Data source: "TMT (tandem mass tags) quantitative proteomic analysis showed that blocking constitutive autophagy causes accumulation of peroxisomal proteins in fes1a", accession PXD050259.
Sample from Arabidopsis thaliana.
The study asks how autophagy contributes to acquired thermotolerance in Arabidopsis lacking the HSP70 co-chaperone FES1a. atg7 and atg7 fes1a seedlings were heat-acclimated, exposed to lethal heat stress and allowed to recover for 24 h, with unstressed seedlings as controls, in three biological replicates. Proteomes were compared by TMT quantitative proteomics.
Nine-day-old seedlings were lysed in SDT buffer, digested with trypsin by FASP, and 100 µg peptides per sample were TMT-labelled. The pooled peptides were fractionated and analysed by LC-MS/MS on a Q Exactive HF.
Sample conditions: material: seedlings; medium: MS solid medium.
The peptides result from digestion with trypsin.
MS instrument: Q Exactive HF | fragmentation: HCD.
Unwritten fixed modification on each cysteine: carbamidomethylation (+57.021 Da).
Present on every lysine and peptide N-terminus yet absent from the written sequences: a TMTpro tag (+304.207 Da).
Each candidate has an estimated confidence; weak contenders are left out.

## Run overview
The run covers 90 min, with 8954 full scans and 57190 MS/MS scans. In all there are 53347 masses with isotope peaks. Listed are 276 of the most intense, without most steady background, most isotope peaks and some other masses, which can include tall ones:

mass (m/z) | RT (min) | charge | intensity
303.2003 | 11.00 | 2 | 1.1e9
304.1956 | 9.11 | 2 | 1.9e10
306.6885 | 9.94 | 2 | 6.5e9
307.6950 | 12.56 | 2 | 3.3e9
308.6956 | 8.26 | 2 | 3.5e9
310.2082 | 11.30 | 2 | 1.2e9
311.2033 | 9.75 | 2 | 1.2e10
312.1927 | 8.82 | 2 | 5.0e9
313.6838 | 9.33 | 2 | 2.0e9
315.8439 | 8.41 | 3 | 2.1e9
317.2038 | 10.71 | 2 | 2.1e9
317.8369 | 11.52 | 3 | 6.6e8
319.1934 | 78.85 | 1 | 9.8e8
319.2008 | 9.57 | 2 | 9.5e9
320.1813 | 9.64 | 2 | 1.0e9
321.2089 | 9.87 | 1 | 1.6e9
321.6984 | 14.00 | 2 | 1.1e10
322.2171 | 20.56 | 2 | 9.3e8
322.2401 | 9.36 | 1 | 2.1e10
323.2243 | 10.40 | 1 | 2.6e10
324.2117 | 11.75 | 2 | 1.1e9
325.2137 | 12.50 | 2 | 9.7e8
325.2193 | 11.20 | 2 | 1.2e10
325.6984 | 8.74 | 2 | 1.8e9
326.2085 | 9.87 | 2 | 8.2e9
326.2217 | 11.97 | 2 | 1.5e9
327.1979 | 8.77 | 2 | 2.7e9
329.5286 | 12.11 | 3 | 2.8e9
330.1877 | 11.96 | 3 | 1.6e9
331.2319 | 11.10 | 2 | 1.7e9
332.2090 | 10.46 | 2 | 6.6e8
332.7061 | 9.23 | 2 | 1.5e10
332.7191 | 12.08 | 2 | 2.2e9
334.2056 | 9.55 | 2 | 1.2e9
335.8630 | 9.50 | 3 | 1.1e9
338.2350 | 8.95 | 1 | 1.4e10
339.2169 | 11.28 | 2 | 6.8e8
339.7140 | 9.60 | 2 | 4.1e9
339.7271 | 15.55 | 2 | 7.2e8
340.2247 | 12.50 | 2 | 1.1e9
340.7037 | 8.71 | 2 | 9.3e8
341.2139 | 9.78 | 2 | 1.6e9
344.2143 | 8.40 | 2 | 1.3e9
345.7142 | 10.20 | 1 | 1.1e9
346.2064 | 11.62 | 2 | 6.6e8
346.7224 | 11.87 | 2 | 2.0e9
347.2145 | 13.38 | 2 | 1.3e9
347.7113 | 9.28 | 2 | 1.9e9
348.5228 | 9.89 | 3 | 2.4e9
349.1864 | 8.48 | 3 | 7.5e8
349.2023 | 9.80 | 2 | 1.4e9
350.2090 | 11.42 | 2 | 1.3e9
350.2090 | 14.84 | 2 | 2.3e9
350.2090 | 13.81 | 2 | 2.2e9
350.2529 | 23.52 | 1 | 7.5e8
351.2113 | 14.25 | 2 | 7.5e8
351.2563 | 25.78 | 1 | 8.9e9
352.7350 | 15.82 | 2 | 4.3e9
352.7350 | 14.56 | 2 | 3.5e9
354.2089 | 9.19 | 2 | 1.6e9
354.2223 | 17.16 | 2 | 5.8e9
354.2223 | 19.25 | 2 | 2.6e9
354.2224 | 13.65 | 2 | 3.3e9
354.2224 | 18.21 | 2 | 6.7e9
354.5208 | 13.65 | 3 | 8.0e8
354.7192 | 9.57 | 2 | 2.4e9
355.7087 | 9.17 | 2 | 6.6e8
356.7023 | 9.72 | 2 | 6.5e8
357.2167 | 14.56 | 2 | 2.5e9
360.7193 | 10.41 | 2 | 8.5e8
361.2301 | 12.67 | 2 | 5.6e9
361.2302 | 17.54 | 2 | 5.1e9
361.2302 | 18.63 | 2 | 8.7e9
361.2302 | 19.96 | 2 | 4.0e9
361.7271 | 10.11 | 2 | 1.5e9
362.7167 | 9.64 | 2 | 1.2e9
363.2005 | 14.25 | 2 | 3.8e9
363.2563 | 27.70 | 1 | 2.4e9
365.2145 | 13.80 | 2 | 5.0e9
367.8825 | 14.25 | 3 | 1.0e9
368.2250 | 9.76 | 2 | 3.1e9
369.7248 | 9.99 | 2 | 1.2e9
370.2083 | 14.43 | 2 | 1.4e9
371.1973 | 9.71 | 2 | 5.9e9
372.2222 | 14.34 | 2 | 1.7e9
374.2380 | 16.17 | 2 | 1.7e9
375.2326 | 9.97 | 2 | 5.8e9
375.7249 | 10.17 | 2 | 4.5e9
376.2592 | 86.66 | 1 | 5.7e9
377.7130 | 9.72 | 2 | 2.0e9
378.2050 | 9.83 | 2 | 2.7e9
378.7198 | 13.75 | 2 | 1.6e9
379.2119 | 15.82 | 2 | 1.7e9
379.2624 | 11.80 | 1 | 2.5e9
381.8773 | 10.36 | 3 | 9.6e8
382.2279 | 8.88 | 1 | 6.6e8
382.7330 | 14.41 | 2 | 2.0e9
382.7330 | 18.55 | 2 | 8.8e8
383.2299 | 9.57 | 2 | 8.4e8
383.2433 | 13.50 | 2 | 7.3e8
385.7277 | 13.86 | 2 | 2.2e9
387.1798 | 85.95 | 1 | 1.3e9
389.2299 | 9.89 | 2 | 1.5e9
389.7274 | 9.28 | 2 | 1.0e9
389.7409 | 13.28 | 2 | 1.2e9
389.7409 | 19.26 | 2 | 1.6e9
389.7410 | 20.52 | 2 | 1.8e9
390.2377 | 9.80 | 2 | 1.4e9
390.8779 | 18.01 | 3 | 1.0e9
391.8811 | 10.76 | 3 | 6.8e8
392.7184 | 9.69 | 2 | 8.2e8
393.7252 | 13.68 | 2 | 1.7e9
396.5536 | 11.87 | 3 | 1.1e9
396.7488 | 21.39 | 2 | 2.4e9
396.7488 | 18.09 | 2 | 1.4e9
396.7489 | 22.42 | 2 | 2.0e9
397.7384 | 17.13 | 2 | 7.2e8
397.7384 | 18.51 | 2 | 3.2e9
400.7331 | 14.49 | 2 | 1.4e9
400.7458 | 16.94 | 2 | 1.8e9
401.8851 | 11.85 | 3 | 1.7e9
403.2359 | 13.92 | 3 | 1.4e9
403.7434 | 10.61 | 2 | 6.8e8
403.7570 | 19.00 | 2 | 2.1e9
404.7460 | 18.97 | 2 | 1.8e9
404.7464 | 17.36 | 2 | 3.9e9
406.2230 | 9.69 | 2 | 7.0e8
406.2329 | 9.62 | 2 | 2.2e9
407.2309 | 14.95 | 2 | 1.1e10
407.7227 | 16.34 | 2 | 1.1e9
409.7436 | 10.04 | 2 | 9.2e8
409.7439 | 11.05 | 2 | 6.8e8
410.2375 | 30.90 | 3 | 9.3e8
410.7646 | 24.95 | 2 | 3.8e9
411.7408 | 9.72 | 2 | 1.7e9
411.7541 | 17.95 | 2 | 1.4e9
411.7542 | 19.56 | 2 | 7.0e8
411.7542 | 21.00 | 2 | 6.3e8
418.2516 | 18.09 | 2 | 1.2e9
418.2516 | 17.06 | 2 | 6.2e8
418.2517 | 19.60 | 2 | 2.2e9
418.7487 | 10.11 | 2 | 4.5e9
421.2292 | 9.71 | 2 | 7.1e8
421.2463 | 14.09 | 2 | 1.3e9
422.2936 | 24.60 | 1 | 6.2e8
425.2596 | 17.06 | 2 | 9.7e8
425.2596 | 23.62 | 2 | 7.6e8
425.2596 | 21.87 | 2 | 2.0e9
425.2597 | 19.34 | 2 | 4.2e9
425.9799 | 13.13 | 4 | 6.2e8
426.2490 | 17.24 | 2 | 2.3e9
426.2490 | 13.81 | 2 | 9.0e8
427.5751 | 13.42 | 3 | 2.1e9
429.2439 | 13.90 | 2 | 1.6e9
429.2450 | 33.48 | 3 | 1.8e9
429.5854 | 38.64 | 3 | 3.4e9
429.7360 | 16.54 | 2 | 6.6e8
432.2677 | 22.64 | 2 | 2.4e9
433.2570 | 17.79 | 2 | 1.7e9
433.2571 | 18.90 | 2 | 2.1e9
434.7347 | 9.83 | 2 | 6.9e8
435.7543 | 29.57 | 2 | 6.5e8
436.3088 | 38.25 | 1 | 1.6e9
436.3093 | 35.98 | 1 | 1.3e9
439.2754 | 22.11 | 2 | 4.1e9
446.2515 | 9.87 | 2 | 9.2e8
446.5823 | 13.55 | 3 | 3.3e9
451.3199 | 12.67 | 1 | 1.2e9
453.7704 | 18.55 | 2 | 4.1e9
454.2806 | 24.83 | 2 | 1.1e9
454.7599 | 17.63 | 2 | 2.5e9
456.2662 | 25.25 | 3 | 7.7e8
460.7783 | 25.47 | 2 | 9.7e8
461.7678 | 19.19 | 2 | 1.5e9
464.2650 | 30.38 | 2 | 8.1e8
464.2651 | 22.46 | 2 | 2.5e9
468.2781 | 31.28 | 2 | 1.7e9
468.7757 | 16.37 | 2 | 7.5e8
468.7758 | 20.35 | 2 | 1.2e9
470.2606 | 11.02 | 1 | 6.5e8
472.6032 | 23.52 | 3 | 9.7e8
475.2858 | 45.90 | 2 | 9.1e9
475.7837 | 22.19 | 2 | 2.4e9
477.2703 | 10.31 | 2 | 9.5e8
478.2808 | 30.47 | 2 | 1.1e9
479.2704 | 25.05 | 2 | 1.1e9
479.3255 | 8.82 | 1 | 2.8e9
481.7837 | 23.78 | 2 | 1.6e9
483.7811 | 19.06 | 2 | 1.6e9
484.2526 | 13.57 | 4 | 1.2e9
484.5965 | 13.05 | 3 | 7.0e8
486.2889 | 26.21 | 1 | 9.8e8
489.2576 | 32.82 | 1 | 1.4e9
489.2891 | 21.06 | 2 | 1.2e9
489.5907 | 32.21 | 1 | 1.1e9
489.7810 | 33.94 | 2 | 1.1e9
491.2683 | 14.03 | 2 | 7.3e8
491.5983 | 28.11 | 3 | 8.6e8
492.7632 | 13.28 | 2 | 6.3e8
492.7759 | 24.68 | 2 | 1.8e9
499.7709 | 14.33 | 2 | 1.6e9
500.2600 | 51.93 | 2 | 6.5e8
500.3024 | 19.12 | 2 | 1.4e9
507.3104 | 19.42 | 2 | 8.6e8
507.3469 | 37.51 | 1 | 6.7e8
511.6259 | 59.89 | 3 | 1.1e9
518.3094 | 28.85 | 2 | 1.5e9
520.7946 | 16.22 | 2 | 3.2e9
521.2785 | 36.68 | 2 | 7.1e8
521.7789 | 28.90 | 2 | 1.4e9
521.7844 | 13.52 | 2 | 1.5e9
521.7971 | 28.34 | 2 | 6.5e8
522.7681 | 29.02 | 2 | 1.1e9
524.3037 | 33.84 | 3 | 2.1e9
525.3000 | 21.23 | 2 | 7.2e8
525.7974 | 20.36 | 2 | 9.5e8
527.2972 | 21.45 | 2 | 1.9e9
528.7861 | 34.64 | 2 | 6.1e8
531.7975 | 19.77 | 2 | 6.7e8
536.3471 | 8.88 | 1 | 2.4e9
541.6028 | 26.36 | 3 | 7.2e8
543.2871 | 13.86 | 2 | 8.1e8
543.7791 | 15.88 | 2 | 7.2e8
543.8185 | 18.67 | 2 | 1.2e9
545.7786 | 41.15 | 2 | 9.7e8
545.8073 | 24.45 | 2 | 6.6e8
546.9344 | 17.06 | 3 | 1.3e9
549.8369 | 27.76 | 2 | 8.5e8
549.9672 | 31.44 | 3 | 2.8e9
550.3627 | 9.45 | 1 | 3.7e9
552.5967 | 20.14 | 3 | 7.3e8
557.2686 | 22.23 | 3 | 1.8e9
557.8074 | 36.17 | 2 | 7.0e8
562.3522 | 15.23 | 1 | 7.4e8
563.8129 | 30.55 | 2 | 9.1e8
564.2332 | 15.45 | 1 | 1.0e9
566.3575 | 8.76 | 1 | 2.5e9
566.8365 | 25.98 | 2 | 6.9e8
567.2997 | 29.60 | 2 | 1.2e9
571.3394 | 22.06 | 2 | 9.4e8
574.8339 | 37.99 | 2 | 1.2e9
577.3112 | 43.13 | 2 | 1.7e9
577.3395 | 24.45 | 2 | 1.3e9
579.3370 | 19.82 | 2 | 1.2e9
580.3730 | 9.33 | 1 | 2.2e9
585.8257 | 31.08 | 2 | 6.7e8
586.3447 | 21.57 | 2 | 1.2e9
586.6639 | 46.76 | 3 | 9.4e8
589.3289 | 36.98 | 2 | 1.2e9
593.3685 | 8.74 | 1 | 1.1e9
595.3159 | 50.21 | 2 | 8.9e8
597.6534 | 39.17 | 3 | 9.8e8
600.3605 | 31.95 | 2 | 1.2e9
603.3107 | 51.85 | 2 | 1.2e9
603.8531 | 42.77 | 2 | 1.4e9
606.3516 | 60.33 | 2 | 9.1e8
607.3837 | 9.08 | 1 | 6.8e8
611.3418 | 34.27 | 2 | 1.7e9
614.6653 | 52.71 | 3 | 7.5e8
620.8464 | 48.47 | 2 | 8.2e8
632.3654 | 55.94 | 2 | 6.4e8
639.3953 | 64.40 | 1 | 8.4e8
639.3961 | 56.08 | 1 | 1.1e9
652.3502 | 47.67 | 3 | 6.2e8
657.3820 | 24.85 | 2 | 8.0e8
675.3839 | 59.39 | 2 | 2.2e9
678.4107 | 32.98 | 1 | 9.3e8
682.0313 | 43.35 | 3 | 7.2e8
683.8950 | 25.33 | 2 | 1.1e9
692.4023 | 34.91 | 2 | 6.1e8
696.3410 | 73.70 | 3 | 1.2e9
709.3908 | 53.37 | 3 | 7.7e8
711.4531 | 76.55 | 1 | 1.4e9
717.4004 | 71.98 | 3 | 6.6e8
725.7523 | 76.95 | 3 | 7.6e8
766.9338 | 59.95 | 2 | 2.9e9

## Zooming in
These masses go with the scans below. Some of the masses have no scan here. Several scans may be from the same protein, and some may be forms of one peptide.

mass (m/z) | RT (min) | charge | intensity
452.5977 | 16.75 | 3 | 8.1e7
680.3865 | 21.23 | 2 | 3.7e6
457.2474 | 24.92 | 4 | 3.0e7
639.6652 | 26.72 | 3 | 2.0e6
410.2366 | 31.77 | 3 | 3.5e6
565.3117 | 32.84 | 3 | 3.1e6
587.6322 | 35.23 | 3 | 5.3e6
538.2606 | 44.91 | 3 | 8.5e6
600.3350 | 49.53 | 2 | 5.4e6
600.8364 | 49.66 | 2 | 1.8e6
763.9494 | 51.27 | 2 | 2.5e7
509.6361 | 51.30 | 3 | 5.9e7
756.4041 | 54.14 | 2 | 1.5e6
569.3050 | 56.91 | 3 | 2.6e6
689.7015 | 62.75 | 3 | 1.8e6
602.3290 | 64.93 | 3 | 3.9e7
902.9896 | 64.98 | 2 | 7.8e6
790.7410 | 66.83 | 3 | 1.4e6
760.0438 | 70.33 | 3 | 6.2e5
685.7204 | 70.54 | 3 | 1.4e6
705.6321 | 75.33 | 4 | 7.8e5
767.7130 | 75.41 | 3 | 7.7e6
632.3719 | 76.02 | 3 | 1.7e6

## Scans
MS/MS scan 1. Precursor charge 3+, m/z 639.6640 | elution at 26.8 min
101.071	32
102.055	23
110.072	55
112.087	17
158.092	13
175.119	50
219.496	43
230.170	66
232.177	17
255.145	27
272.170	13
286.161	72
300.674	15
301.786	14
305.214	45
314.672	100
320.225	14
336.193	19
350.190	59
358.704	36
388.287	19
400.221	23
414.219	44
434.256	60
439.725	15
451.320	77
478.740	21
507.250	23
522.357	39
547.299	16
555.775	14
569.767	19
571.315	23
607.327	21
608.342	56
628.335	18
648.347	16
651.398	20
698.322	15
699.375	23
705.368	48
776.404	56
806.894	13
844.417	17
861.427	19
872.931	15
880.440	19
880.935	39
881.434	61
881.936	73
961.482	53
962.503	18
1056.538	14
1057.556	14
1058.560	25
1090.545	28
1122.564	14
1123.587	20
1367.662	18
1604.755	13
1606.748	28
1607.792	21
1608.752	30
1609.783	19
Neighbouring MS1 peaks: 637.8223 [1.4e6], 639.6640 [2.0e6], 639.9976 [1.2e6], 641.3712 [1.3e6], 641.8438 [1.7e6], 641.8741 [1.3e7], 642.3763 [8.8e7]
Peptide: RCQEMEQEAK
Assignment confidence: 90%
Source protein: Trigger factor-like protein TIG, Chloroplastic (TIG, Q8S9L5)
Identified fragments: y1 +K (451.320) | y2 +A (522.357) | y3 +E (651.398) | b4(2+) (439.725) | b6(2+) +ME (569.767) | b8(2+) +QE (698.322) | b4-NH3 (861.427) | imm. Q (101.071) | imm. E (102.055) | imm. R-NH3 (112.087) | whole tag (305.214)

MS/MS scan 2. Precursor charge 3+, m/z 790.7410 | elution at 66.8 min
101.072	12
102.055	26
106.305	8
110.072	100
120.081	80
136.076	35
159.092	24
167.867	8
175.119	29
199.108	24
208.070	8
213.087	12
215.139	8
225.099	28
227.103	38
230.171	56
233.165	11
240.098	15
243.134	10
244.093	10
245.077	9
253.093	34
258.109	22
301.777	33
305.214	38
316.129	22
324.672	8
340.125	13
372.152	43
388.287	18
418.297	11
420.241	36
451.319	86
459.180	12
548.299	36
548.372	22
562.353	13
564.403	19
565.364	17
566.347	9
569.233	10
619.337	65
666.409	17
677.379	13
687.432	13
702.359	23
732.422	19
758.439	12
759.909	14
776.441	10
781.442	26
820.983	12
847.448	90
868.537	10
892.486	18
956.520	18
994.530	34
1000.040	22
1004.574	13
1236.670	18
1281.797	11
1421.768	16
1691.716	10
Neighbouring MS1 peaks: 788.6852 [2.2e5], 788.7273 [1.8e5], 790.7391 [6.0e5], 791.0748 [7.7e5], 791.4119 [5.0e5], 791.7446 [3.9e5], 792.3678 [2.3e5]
Peptide: DQALDFIEKDQSHDT
Assignment confidence: 99%
Source protein: Structural maintenance of chromosomes protein 3 (SMC3, Q56YN8)
Identified fragments: y3 +HDT (372.152) | y4 +S (459.180) | b1 +D (420.241) | b2 +Q (548.299) | b3 +A (619.337) | b4 +L (732.422) | b5 +D (847.448) | b10(2+) (892.486) | b11(2+) +Q (956.520) | b12(2+) +S (1000.040) | y1-H2O (102.055) | y5-H2O (569.233) | int SHD (340.125) | int EKD (677.379) | imm. Q (101.072) | imm. H (110.072) | imm. F (120.081) | whole tag (305.214)

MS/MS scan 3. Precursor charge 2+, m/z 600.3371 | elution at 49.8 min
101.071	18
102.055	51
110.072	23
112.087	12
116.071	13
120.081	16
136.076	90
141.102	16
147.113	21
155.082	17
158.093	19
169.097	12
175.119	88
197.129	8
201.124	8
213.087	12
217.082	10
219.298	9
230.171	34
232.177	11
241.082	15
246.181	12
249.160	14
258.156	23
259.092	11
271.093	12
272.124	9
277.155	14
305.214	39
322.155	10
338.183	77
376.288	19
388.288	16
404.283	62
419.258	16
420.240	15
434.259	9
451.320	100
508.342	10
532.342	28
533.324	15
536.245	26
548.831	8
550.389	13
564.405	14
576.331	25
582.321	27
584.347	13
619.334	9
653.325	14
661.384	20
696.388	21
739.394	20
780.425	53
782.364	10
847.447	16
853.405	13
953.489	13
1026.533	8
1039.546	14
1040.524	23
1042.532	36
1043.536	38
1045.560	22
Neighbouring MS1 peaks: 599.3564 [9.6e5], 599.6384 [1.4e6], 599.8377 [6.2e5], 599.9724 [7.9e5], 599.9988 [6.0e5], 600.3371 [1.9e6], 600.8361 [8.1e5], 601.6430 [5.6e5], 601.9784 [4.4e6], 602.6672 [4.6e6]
Peptide: DLYLSER
Assignment confidence: 45%
Source protein: DCD (Development and Cell Death) domain protein (At2g32910, F4IUS3), if the peptide is right
Identified fragments: y1 +R (175.119) | y6 (780.425) | b1 +D (420.240) | b2 +L (533.324) | b3 +Y (696.388) | y1-NH3 (158.093) | imm. E (102.055) | imm. R-NH3 (112.087) | imm. Y (136.076) | whole tag (305.214)

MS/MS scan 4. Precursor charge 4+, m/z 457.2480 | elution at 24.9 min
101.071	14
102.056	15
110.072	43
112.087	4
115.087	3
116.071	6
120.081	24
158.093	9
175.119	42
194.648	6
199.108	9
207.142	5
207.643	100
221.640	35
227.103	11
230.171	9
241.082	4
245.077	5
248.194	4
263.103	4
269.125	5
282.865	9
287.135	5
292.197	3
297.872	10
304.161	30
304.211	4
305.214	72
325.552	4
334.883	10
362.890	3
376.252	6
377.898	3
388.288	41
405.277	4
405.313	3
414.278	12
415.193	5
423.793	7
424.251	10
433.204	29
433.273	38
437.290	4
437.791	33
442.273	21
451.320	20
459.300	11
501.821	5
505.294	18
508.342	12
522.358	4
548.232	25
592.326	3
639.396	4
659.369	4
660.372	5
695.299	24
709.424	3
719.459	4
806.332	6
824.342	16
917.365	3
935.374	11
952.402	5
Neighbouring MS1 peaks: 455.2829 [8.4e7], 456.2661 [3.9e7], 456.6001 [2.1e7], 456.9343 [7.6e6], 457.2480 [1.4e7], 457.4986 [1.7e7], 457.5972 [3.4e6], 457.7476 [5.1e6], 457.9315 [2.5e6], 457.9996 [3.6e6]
Peptide: HKQEFDEER
Assignment confidence: 99%
Source protein: Trigger factor-like protein TIG, Chloroplastic (TIG, Q8S9L5)
Identified fragments: y1 +R (175.119) | y2 +E (304.161) | y3 +E (433.204) | y4 +D (548.232) | y5 +F (695.299) | y6 +E (824.342) | y7 +Q (952.402) | b1 +H (442.273) | b1(2+) (221.640) | b2(2+) +K (437.791) | b2(3+) (292.197) | b3(2+) +Q (501.821) | b3(3+) (334.883) | b4(3+) +E (377.898) | y1-NH3 (158.093) | y2-NH3 (287.135) | y3-H2O (415.193) | y6-H2O (806.332) | y7-NH3 (935.374) | a1 (414.278) | int DE (245.077) | int FD (263.103) | imm. Q (101.071) | imm. E (102.056) | imm. H (110.072) | imm. R-NH3 (112.087) | imm. F (120.081) | whole tag (305.214)

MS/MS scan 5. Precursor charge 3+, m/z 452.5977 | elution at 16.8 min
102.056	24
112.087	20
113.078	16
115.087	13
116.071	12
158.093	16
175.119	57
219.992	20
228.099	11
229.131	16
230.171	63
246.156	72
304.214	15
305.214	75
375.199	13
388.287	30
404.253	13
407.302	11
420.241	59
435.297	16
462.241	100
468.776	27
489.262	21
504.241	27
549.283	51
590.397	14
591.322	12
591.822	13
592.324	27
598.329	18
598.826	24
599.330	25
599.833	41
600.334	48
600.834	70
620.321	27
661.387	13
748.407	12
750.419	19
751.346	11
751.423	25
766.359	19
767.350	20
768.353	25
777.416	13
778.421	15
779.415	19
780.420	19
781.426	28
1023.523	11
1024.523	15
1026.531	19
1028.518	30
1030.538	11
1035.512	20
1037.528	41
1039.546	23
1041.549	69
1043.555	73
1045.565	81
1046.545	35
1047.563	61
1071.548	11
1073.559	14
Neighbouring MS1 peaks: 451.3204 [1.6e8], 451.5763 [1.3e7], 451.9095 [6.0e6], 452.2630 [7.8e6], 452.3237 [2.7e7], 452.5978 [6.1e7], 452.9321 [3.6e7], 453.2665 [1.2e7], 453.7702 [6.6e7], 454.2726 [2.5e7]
Peptide: unknown

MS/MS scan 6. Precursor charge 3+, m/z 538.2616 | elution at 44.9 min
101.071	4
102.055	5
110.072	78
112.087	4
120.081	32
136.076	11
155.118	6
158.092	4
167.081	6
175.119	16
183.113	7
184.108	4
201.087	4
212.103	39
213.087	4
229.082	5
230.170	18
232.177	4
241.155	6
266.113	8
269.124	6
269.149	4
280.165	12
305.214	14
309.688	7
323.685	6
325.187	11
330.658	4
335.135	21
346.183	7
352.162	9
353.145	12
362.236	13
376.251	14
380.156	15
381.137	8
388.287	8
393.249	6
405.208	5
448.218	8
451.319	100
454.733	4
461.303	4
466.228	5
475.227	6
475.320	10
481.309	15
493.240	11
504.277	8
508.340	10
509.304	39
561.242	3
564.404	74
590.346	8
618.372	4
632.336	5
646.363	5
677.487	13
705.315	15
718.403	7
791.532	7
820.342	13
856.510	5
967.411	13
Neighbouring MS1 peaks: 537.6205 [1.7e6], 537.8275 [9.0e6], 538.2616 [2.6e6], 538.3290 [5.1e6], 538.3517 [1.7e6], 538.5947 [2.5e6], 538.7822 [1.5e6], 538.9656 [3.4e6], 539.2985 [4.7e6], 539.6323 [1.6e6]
Peptide: GFHFDTEEGNR
Assignment confidence: 99%
Source protein: Trigger factor-like protein TIG, Chloroplastic (TIG, Q8S9L5)
Identified fragments: y1 +R (175.119) | y3 +GN (346.183) | y4 +E (475.227) | y6 +TE (705.315) | y7 +D (820.342) | y8 +F (967.411) | b1 +G (362.236) | b2 +F (509.304) | b3 +H (646.363) | b3(2+) (323.685) | b5(2+) +FD (454.733) | y1-NH3 (158.092) | a2 (481.309) | a3 (618.372) | imm. E (102.055) | imm. H (110.072) | imm. R-NH3 (112.087) | imm. F (120.081) | whole tag (305.214)
Probably co-isolated: AVDQNFQVTER (3+, m/z 537.62): y3 (405.208) | b2 (475.320) | y4 (504.277) | b3 (590.346) | y5 (632.336) | b4 (718.403)

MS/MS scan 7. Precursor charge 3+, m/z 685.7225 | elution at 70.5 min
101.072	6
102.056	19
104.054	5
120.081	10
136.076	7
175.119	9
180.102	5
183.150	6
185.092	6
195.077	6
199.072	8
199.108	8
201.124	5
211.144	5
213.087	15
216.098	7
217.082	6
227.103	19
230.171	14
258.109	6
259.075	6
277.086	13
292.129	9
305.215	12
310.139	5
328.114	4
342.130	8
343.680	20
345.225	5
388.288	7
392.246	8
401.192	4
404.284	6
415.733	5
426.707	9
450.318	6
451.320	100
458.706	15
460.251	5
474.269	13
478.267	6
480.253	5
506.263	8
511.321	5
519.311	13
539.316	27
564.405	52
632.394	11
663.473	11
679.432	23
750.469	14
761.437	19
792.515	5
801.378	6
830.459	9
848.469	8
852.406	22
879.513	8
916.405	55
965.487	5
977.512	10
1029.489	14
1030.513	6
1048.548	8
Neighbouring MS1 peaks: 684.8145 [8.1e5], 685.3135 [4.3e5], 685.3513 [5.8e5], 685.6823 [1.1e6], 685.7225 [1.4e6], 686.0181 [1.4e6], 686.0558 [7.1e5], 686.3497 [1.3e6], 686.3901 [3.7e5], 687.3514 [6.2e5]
Peptide: VDLESEASQEVLK
Assignment confidence: 99%
Source protein: Protein PHOX4 (PHOX4, F4JTI1)
Identified fragments: y1 +K (451.320) | y2 +L (564.405) | y3 +V (663.473) | y4 +E (792.515) | b1 +V (404.284) | b2 +D (519.311) | b3 +L (632.394) | b4 +E (761.437) | b5 +S (848.469) | b6 +E (977.512) | b7 +A (1048.548) | b5-H2O (830.459) | imm. Q (101.072) | imm. E (102.056) | whole tag (305.215)
Probably co-isolated: SFM[Oxidation]DDLM[Oxidation]EADIK (3+, m/z 685.68): b2 (539.316) | y3 (679.432) | y4 (750.469) | b4 (801.378) | y5 (879.513) | b5 (916.405) | b6 (1029.489)

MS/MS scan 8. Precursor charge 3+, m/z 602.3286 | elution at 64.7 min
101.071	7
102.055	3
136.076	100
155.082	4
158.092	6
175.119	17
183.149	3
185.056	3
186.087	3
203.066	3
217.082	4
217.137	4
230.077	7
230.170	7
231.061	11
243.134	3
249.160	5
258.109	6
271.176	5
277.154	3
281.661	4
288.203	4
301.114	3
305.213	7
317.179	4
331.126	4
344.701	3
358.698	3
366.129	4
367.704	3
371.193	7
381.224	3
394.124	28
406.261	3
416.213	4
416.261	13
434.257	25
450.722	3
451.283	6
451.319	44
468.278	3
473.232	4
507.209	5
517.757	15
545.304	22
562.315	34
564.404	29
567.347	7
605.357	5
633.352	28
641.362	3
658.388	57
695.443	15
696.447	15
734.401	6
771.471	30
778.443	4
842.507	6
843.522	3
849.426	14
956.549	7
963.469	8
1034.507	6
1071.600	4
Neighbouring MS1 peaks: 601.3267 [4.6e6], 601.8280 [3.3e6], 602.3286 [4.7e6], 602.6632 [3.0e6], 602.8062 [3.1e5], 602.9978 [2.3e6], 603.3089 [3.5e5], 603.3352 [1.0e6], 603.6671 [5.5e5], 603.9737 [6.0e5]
Peptide: EQATDNAILEQIR
Assignment confidence: 99%
Source protein: Trigger factor-like protein TIG, Chloroplastic (TIG, Q8S9L5)
Identified fragments: y1 +R (175.119) | y2 +I (288.203) | y3 +Q (416.261) | y4 +E (545.304) | y5 +L (658.388) | y6 +I (771.471) | y7 +A (842.507) | y8 +N (956.549) | b1 +E (434.257) | b2 +Q (562.315) | b3 +A (633.352) | b4 +T (734.401) | b5 +D (849.426) | b6 +N (963.469) | b7 +A (1034.507) | y1-NH3 (158.092) | y2-NH3 (271.176) | y5-NH3 (641.362) | a1 (406.261) | a3 (605.357) | int NA (186.087) | int TD (217.082) | int DN (230.077) | int LE (243.134) | int EQ (258.109) | int DNA (301.114) | int TDN (331.126) | int LEQ (371.193) | imm. Q (101.071) | imm. E (102.055) | whole tag (305.213)

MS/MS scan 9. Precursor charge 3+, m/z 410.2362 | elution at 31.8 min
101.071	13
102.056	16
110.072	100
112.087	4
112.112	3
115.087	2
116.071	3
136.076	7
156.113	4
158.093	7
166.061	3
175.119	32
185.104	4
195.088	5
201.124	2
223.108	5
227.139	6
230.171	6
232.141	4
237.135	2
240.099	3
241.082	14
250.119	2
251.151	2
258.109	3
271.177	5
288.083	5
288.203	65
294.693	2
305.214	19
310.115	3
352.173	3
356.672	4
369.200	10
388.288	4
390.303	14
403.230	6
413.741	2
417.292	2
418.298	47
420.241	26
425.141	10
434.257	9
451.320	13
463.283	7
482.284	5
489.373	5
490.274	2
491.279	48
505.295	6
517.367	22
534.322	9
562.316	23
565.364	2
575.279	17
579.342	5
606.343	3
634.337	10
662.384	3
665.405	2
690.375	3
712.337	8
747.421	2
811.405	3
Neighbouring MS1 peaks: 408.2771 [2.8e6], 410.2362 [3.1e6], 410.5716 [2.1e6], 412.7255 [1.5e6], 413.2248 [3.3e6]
Peptide: LVHGDDIR
Assignment confidence: 99%
Source protein: Protein PHOX4 (PHOX4, F4JTI1) (or a close relative)
Identified fragments: y1 +R (175.119) | y2 +I (288.203) | y3 +D (403.230) | y5 +GD (575.279) | y6 +H (712.337) | y6(2+) (356.672) | y7 +V (811.405) | b1 +L (418.298) | b2 +V (517.367) | b5(2+) +HGD (413.741) | y1-NH3 (158.093) | y2-NH3 (271.177) | a1 (390.303) | a2 (489.373) | int HG (195.088) | int VH (237.135) | int GDD (288.083) | int HGD (310.115) | int HGDD (425.141) | imm. H (110.072) | imm. R-NH3 (112.087) | whole tag (305.214)

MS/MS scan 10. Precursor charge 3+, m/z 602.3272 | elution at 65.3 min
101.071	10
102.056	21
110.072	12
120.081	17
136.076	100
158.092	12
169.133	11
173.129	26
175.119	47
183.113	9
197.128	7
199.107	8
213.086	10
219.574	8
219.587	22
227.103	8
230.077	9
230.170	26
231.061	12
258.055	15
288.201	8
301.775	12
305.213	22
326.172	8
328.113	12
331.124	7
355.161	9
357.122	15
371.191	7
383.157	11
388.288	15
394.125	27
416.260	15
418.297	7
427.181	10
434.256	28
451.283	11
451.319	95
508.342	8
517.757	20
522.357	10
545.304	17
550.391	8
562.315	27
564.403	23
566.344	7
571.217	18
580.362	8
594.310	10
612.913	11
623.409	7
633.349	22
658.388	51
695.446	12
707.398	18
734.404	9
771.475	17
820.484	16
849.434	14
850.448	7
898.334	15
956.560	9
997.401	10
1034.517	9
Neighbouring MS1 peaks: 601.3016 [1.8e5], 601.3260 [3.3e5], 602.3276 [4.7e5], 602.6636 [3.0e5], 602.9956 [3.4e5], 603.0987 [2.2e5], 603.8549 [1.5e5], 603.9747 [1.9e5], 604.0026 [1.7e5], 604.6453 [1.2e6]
The same precursor as scan 8. The peaks in common include that scan's b7, y1, y2, y3, y4, y5, y6 and y8.
Peptide: EQATDNAILEQIR
Assignment confidence: 99%
Source protein: Trigger factor-like protein TIG, Chloroplastic (TIG, Q8S9L5)
Identified fragments: y1 +R (175.119) | y2 +I (288.201) | y3 +Q (416.260) | y4 +E (545.304) | y5 +L (658.388) | y6 +I (771.475) | y8 +NA (956.560) | b1 +E (434.256) | b2 +Q (562.315) | b3 +A (633.349) | b4 +T (734.404) | b5 +D (849.434) | b7 +NA (1034.517) | y1-NH3 (158.092) | int TDN (331.124) | int LEQ (371.191) | imm. Q (101.071) | imm. E (102.056) | whole tag (305.213)

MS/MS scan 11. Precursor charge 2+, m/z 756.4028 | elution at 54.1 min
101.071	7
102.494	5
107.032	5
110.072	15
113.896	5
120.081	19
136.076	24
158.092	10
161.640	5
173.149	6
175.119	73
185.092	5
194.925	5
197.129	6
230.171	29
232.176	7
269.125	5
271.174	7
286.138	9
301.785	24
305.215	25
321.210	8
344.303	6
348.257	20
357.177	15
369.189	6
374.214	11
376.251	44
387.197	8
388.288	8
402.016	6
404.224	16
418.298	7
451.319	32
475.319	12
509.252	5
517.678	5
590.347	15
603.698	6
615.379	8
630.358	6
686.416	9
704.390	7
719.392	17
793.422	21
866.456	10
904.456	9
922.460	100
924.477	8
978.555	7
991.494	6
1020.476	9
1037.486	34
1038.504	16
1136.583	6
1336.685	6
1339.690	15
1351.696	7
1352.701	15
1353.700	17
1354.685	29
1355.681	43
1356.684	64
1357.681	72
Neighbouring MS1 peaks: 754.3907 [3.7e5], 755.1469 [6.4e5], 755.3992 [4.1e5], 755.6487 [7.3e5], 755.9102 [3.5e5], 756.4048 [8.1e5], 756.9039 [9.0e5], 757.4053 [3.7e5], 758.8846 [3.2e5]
Peptide: AVN[Deamidated]EFLETQR
Assignment confidence: 99%
Source protein: Trigger factor-like protein TIG, Chloroplastic (TIG, Q8S9L5)
Identified fragments: y1 +R (175.119) | y3 +TQ (404.224) | y6 +FLE (793.422) | y7 +E (922.460) | y8 +N[Deamidated] (1037.486) | b1 +A (376.251) | b2 +V (475.319) | b3 +N[Deamidated] (590.347) | b4 +E (719.392) | b5 +F (866.456) | y1-NH3 (158.092) | y3-NH3 (387.197) | y7-H2O (904.456) | a1 (348.257) | imm. Q (101.071) | imm. F (120.081) | whole tag (305.215)

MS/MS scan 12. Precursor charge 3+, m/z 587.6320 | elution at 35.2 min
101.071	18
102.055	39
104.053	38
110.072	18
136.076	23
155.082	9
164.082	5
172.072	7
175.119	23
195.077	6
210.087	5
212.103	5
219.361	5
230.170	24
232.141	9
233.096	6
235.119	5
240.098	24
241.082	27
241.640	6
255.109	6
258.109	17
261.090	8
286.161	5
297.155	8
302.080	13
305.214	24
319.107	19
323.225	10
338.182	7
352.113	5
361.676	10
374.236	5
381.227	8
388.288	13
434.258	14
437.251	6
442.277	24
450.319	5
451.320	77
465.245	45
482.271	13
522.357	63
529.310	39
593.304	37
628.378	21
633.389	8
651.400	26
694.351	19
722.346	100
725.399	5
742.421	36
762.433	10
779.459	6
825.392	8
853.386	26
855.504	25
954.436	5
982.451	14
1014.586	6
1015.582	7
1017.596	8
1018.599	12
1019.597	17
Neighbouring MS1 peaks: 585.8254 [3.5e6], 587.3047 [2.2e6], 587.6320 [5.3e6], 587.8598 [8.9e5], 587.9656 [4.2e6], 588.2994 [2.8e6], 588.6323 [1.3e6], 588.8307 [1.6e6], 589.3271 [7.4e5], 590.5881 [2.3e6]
Compared with scan 1, the neutral mass is about 156.10 Da lighter. The peaks in common include that scan's y1, y2 and y3.
Peptide: CQEMEQEAK
Assignment confidence: 99%
Source protein: Trigger factor-like protein TIG, Chloroplastic (TIG, Q8S9L5)
Identified fragments: y1 +K (451.320) | y2 +A (522.357) | y3 +E (651.400) | y4 +Q (779.459) | b1 +C (465.245) | b2 +Q (593.304) | b3 +E (722.346) | b4 +M (853.386) | y3-H2O (633.389) | y4-NH3 (762.433) | y4-H2O(2+) (381.227) | a1 (437.251) | a3 (694.351) | a4 (825.392) | int EM-CO (233.096) | int QE-H2O (240.098) | int QE (258.109) | int EM (261.090) | imm. Q (101.071) | imm. E (102.055) | imm. M (104.053) | whole tag (305.214)

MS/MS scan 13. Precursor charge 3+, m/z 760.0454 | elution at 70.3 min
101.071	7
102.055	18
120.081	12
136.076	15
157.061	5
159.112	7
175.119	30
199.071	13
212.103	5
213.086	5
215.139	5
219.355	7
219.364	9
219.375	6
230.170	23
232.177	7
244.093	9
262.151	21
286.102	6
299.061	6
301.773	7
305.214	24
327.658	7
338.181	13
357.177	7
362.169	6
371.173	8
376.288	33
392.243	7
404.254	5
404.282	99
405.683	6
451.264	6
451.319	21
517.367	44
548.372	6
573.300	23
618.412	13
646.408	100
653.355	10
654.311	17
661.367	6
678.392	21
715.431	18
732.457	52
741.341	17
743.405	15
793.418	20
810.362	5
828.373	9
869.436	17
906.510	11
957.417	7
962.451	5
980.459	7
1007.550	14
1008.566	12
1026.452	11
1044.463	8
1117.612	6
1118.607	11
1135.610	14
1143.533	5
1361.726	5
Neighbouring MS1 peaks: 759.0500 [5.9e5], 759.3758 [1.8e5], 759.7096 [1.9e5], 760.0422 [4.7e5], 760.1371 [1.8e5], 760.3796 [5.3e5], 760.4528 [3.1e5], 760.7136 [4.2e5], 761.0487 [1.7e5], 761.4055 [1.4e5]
Peptide: SM[Oxidation]DSSESVQTLDQVIYR
Assignment confidence: 99%
Source protein: Callose synthase 2 (CALS2, Q9SL03)
Identified fragments: y1 +R (175.119) | y2 +Y (338.181) | y3 +I (451.264) | y5 +QV (678.392) | y6 +D (793.418) | y7 +L (906.510) | y8 +T (1007.550) | y9 +Q (1135.610) | y11(2+) +SV (661.367) | b1 +S (392.243) | b3 +M[Oxidation]D (654.311) | b4 +S (741.341) | b5 +S (828.373) | b6 +E (957.417) | b7 +S (1044.463) | b8 +V (1143.533) | y9-H2O (1117.612) | b5-H2O (810.362) | b7-H2O (1026.452) | int LDQ (357.177) | imm. Q (101.071) | imm. E (102.055) | imm. Y (136.076) | whole tag (305.214)

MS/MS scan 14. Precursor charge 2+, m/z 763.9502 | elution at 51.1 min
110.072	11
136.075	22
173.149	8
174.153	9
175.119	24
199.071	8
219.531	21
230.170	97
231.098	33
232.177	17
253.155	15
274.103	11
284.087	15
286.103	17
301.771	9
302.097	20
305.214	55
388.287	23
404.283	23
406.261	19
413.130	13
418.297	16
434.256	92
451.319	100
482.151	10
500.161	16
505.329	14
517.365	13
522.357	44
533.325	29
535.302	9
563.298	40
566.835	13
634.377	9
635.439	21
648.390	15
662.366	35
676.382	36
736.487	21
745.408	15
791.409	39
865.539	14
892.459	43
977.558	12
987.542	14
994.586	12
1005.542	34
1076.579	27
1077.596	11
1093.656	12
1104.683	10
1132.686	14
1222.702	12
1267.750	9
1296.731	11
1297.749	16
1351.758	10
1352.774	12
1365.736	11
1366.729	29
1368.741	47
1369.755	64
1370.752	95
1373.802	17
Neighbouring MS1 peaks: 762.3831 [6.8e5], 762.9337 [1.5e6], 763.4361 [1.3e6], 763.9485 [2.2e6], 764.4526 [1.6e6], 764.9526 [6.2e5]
Peptide: EVEETLAK
Assignment confidence: 99%
Source protein: Trigger factor-like protein TIG, Chloroplastic (TIG, Q8S9L5)
Identified fragments: y1 +K (451.319) | y2 +A (522.357) | y3 +L (635.439) | y4 +T (736.487) | y5 +E (865.539) | b1 +E (434.256) | b2 +V (533.325) | b3 +E (662.366) | b4 +E (791.409) | b5 +T (892.459) | b6 +L (1005.542) | b7 +A (1076.579) | a1 (406.261) | a2 (505.329) | a3 (634.377) | whole tag (305.214)

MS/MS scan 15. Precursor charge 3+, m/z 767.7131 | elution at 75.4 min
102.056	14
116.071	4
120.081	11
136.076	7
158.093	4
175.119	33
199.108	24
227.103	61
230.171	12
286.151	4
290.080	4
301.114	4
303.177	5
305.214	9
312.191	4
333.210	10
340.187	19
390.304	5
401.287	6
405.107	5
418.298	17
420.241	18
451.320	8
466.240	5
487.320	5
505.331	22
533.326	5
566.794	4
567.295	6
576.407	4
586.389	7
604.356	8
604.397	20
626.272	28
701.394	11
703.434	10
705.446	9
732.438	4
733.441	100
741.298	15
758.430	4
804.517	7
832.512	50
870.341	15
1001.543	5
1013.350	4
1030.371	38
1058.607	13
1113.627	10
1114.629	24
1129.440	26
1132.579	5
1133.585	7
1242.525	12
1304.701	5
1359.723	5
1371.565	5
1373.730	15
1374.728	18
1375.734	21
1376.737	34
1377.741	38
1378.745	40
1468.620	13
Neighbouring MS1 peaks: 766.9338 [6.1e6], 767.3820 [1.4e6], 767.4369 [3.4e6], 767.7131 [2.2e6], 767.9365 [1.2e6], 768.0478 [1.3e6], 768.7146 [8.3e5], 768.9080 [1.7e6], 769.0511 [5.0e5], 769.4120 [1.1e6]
Peptide: LSVEVPEIVCEDCYQR at M+1
Assignment confidence: 99%
Source protein: Trigger factor-like protein TIG, Chloroplastic (TIG, Q8S9L5)
Identified fragments: y1 +R (175.119) | y2 +Q (303.177) | y3 +Y (466.240) | y4 +C (626.272) | y5 +D (741.298) | y6 +E (870.341) | y7 +C (1030.371) | y8 +V (1129.440) | y9 +I (1242.525) | y10 +E (1371.565) | y11 +P (1468.620) | b1 +L (418.298) | b2 +S (505.331) | b3 +V (604.397) | b4 +E (733.441) | b5 +V (832.512) | b7 +PE (1058.607) | y1-NH3 (158.093) | y2-NH3 (286.151) | y7-NH3 (1013.350) | b2-H2O (487.320) | b3-H2O (586.389) | a1 (390.304) | a3 (576.407) | a4 (705.446) | a5 (804.517) | int PE-CO (199.108) | int PE (227.103) | int CE (290.080) | int PEI (340.187) | int CED (405.107) | imm. E (102.056) | imm. Y (136.076) | whole tag (305.214)

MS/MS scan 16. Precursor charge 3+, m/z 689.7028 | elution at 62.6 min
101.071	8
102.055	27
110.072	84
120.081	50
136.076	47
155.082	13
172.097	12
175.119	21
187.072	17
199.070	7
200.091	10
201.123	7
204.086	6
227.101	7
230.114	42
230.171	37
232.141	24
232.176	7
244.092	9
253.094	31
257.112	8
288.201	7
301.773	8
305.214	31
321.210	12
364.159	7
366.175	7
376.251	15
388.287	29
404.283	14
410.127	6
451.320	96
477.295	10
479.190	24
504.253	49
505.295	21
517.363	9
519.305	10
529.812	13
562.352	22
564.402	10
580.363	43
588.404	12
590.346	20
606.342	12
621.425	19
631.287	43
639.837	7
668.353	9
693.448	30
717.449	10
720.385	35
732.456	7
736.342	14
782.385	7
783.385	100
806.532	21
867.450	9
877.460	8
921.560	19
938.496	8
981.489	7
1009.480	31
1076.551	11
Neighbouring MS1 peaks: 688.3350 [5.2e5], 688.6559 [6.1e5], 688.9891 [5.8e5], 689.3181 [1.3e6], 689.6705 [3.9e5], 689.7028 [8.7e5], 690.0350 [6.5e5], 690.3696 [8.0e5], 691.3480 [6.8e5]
Peptide: AEYDPEHDLLEK
Assignment confidence: 99%
Source protein: Serine aminopeptidase S33 domain-containing protein (Q9LUH4)
Identified fragments: y1 +K (451.320) | y2 +E (580.363) | y3 +L (693.448) | y4 +L (806.532) | y5 +D (921.560) | y6(2+) +H (529.812) | b1 +A (376.251) | b2 +E (505.295) | b3 +Y (668.353) | b4 +D (783.385) | b6 +PE (1009.480) | b8(2+) +HD (631.287) | y2-H2O (562.352) | a2 (477.295) | a6 (981.489) | int PE (227.101) | int HD (253.094) | int PEH (364.159) | int HDL (366.175) | int DPEH (479.190) | imm. E (102.055) | imm. H (110.072) | imm. Y (136.076) | whole tag (305.214)

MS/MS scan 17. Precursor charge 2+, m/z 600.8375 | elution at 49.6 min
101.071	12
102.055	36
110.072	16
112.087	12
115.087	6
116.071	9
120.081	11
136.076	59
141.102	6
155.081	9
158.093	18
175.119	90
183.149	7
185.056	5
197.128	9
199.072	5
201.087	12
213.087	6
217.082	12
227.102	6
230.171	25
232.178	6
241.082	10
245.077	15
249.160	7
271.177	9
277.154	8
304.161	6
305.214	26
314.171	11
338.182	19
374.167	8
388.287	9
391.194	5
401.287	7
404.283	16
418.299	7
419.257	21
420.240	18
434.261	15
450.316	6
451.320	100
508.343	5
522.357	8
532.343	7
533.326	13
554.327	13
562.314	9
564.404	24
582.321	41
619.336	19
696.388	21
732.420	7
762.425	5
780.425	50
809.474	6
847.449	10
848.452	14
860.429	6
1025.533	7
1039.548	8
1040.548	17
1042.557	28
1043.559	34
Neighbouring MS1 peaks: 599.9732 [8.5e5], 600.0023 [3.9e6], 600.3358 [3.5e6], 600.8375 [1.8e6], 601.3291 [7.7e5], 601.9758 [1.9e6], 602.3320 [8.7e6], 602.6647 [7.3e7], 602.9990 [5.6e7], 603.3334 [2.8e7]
Peptide: DLYLSER at M+1
Assignment confidence: 99%
Source protein: DCD (Development and Cell Death) domain protein (At2g32910, F4IUS3)
Identified fragments: y1 +R (175.119) | y2 +E (304.161) | y3 +S (391.194) | y6 +LYL (780.425) | b1 +D (420.240) | b2 +L (533.326) | b3 +Y (696.388) | b4 +L (809.474) | y1-NH3 (158.093) | y3-NH3 (374.167) | imm. E (102.055) | imm. R-NH3 (112.087) | imm. Y (136.076) | whole tag (305.214)

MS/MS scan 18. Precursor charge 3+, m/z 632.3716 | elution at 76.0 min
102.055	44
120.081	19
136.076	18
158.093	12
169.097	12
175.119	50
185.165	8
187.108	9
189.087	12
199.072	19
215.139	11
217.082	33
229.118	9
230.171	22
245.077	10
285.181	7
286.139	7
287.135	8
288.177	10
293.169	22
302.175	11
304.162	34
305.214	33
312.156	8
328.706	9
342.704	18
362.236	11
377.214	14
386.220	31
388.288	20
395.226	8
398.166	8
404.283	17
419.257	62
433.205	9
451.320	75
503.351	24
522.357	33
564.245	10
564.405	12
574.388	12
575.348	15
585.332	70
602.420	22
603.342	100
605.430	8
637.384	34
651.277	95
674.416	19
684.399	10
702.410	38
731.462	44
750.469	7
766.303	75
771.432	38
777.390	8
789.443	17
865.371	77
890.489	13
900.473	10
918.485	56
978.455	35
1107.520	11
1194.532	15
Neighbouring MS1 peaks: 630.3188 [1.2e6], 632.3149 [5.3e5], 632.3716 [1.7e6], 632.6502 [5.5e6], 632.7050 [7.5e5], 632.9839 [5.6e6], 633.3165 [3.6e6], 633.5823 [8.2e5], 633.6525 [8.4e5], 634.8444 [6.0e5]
Peptide: VVVELGDEIDAK
Assignment confidence: 99%
Source protein: Trigger factor-like protein TIG, Chloroplastic (TIG, Q8S9L5)
Identified fragments: y1 +K (451.320) | y2 +A (522.357) | y3 +D (637.384) | y4 +I (750.469) | b1 +V (404.283) | b2 +V (503.351) | b3 +V (602.420) | b4 +E (731.462) | imm. E (102.055) | whole tag (305.214)
Probably co-isolated: GGPSVSEIVDSMEER (3+, m/z 632.65): y1 (175.119) | y2 (304.162) | b2 (419.257) | y3 (433.205) | y4 (564.245) | b4 (603.342) | y5 (651.277) | b5 (702.410) | y6 (766.303) | b6 (789.443) | y7 (865.371) | b7 (918.485) | y8 (978.455) | y10 (1194.532)

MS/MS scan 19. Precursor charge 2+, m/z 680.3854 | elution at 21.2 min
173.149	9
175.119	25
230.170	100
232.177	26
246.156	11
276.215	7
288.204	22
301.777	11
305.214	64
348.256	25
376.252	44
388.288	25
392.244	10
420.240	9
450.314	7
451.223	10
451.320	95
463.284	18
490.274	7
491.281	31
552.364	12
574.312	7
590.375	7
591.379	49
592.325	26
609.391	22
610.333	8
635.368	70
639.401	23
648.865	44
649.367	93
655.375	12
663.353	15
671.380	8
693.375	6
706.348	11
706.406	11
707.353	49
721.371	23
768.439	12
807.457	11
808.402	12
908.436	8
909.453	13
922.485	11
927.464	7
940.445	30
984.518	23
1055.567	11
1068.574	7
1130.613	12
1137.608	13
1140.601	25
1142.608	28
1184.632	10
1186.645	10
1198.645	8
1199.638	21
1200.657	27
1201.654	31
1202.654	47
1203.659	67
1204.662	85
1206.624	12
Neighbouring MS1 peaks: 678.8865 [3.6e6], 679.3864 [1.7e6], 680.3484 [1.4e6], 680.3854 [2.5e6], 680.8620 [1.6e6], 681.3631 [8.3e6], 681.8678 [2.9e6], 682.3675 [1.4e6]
Peptide: ASEESTK
Assignment confidence: 99%
Source protein: Structural maintenance of chromosomes protein 3 (SMC3, Q56YN8)
Identified fragments: y1 +K (451.320) | y2 +T (552.364) | y3 +S (639.401) | y4 +E (768.439) | y6 +SE (984.518) | b1 +A (376.252) | b2 +S (463.284) | b3 +E (592.325) | b4 +E (721.371) | b5 +S (808.402) | b6 +T (909.453) | b3-H2O (574.312) | a1 (348.256) | a4 (693.375) | prec-H2O(2+) (671.380) | whole tag (305.214)

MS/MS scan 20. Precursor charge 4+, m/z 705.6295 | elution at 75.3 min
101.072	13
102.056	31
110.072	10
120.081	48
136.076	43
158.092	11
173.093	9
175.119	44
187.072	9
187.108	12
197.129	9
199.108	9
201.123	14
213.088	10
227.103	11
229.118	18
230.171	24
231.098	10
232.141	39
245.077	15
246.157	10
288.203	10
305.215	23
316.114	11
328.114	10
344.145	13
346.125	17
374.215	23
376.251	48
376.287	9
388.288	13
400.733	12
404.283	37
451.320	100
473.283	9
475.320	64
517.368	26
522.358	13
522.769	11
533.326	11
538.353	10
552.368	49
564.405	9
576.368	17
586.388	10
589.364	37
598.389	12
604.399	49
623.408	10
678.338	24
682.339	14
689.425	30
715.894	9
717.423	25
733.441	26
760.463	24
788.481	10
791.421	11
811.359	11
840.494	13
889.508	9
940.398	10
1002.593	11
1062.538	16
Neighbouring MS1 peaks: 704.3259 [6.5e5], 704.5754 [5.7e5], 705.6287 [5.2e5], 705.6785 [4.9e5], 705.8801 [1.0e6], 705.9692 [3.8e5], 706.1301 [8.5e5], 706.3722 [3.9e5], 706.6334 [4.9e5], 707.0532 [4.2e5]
Peptide: AVNQTEDVEVADEILEAHTK
Assignment confidence: 99%
Source protein: Callose synthase 2 (CALS2, Q9SL03)
Identified fragments: y1 +K (451.320) | y2 +T (552.368) | y3 +H (689.425) | y4 +A (760.463) | y5 +E (889.508) | y6 +L (1002.593) | y10(2+) (715.894) | b1 +A (376.251) | b2 +V (475.320) | b3 +N (589.364) | b4 +Q (717.423) | b7 +TED (1062.538) | int ADE (316.114) | int TED-H2O (328.114) | int EDV (344.145) | int TED (346.125) | imm. Q (101.072) | imm. E (102.056) | imm. H (110.072) | whole tag (305.215)

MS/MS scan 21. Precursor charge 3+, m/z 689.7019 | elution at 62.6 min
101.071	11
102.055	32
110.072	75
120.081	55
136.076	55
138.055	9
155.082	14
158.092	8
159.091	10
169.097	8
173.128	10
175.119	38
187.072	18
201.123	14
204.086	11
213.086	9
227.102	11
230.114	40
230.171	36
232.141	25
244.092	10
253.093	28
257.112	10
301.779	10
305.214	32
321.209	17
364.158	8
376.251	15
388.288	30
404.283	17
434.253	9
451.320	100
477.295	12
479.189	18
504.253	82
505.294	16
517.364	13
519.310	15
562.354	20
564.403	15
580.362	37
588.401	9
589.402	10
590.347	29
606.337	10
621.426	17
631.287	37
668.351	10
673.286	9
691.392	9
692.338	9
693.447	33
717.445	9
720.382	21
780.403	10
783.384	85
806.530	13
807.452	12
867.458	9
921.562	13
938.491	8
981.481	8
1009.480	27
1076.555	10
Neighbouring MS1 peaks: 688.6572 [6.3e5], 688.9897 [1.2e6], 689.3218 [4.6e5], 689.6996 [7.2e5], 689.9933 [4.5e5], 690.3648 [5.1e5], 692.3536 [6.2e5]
The same precursor as scan 16 and at about the same time. The peaks in common include that scan's b4, b6, b8(2+), y1, y2, y3, y4 and y5.
Peptide: AEYDPEHDLLEK
Assignment confidence: 99%
Source protein: Serine aminopeptidase S33 domain-containing protein (Q9LUH4)
Identified fragments: y1 +K (451.320) | y2 +E (580.362) | y3 +L (693.447) | y4 +L (806.530) | y5 +D (921.562) | b1 +A (376.251) | b2 +E (505.294) | b3 +Y (668.351) | b4 +D (783.384) | b6 +PE (1009.480) | b8(2+) +HD (631.287) | y2-H2O (562.354) | a2 (477.295) | a6 (981.481) | int DPEH (479.189) | imm. E (102.055) | imm. H (110.072) | imm. Y (136.076) | whole tag (305.214)

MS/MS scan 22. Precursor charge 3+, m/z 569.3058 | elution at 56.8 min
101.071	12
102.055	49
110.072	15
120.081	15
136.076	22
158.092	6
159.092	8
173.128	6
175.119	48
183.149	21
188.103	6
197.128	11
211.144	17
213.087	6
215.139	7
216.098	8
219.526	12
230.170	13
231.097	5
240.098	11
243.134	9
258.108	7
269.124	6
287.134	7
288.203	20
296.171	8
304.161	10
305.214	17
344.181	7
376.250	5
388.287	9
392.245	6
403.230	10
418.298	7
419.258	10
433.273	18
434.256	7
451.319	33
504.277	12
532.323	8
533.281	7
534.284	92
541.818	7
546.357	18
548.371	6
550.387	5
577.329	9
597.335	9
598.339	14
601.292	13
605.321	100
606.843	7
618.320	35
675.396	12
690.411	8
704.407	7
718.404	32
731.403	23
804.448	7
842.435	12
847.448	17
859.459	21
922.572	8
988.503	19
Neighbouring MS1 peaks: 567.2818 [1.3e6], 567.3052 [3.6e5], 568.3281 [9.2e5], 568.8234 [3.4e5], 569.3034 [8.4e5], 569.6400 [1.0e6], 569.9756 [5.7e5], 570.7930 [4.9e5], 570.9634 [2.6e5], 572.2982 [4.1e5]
Peptide: NDALEQLNTVER
Assignment confidence: 99%
Source protein: Structural maintenance of chromosomes protein 3 (SMC3, Q56YN8)
Identified fragments: y1 +R (175.119) | y2 +E (304.161) | y3 +V (403.230) | y4 +T (504.277) | y5 +N (618.320) | y6 +L (731.403) | y7 +Q (859.459) | y8 +E (988.503) | b1 +N (419.258) | b2 +D (534.284) | b3 +A (605.321) | b4 +L (718.404) | b5 +E (847.448) | y1-NH3 (158.092) | y2-NH3 (287.134) | y5-NH3 (601.292) | y7-NH3 (842.435) | a3 (577.329) | a4 (690.411) | int NT-CO (188.103) | int LE-CO (215.139) | int NT (216.098) | int EQ-H2O (240.098) | int LE (243.134) | int EQ (258.108) | imm. Q (101.071) | imm. E (102.055) | whole tag (305.214)

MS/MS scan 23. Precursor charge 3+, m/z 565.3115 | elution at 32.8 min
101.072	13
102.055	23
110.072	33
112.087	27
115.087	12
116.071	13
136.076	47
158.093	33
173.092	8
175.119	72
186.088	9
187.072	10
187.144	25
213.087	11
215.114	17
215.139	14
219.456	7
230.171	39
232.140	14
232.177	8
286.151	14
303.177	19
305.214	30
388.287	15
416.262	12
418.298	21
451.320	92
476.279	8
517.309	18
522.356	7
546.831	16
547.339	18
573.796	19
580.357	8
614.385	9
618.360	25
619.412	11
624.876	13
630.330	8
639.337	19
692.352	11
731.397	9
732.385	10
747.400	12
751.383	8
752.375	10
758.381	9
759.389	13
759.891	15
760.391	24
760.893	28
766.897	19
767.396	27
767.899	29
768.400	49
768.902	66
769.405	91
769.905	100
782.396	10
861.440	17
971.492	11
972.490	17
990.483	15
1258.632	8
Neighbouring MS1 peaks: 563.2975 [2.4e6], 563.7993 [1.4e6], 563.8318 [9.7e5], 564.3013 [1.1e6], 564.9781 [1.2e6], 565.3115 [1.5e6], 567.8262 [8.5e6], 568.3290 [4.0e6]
Peptide: LERENETTLAGR at M+1
Assignment confidence: 99%
Source protein: Callose synthase 2 (CALS2, Q9SL03) (or a close relative)
Identified fragments: y1 +R (175.119) | y2 +G (232.140) | y3 +A (303.177) | y4 +L (416.262) | y5 +T (517.309) | y6 +T (618.360) | y7 +E (747.400) | y8 +N (861.440) | y9 +E (990.483) | y10(2+) +R (573.796) | b1 +L (418.298) | b2 +E (547.339) | b8(2+) (639.337) | b10(2+) +LA (731.397) | y1-NH3 (158.093) | y2-NH3 (215.114) | y3-NH3 (286.151) | b8-H2O(2+) (630.330) | imm. E (102.055) | imm. R-NH3 (112.087) | whole tag (305.214)

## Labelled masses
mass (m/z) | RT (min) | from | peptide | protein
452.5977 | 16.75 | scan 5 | unassigned | -
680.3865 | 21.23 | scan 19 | ASEESTK | SMC3
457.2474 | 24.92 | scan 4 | HKQEFDEER | TIG
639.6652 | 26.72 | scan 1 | RCQEMEQEAK | TIG
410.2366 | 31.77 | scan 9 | LVHGDDIR | PHOX4 (or a close relative)
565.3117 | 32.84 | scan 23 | LERENETTLAGR at M+1 | CALS2 (or a close relative)
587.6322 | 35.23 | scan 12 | CQEMEQEAK | TIG
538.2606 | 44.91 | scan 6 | GFHFDTEEGNR | TIG
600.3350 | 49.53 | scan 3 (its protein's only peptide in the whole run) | DLYLSER (only a guess) | DCD (Development and Cell Death) domain protein (F4IUS3), if the peptide is right (rests on one peptide)
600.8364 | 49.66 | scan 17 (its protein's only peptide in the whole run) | DLYLSER at M+1 | DCD (Development and Cell Death) domain protein (F4IUS3) (rests on one peptide)
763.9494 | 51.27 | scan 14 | EVEETLAK | TIG
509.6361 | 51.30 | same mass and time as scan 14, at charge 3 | EVEETLAK | TIG
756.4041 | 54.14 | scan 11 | AVN[Deamidated]EFLETQR | TIG
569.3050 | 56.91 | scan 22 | NDALEQLNTVER | SMC3
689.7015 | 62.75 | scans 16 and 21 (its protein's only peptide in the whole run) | AEYDPEHDLLEK | Serine aminopeptidase S33 domain-containing protein (Q9LUH4) (rests on one peptide)
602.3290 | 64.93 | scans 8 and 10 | EQATDNAILEQIR | TIG
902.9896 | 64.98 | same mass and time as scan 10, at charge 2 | EQATDNAILEQIR | TIG
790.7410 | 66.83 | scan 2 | DQALDFIEKDQSHDT | SMC3
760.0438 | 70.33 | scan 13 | SM[Oxidation]DSSESVQTLDQVIYR | CALS2
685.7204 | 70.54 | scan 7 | VDLESEASQEVLK | PHOX4
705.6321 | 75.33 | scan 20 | AVNQTEDVEVADEILEAHTK | CALS2
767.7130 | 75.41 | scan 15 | LSVEVPEIVCEDCYQR at M+1 | TIG
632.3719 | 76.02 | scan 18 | VVVELGDEIDAK | TIG

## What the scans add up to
- Scans 1, 4, 6, 8, 10, 11, 12, 14, 15 and 18: 9 peptides of Trigger factor-like protein TIG, Chloroplastic (TIG, Q8S9L5). These scans cover residues 110-125, 232-243, 300-310, 382-412, 458-467 and 510-518 of its 547 residues.
- Scans 2, 19 and 22: 3 peptides of Structural maintenance of chromosomes protein 3 (SMC3, Q56YN8). These scans cover residues 249-255, 324-335 and 1190-1204 of its 1204 residues.
- Scans 7 and 9: 2 peptides of Protein PHOX4 (PHOX4, F4JTI1). These scans cover residues 322-329 and 592-604 of its 782 residues. 1 of the peptides could also come from a close relative.
- Scans 13, 20 and 23: 3 peptides of Callose synthase 2 (CALS2, Q9SL03). These scans cover residues 94-105, 156-175 and 1288-1304 of its 1950 residues. 1 of the peptides could also come from a close relative.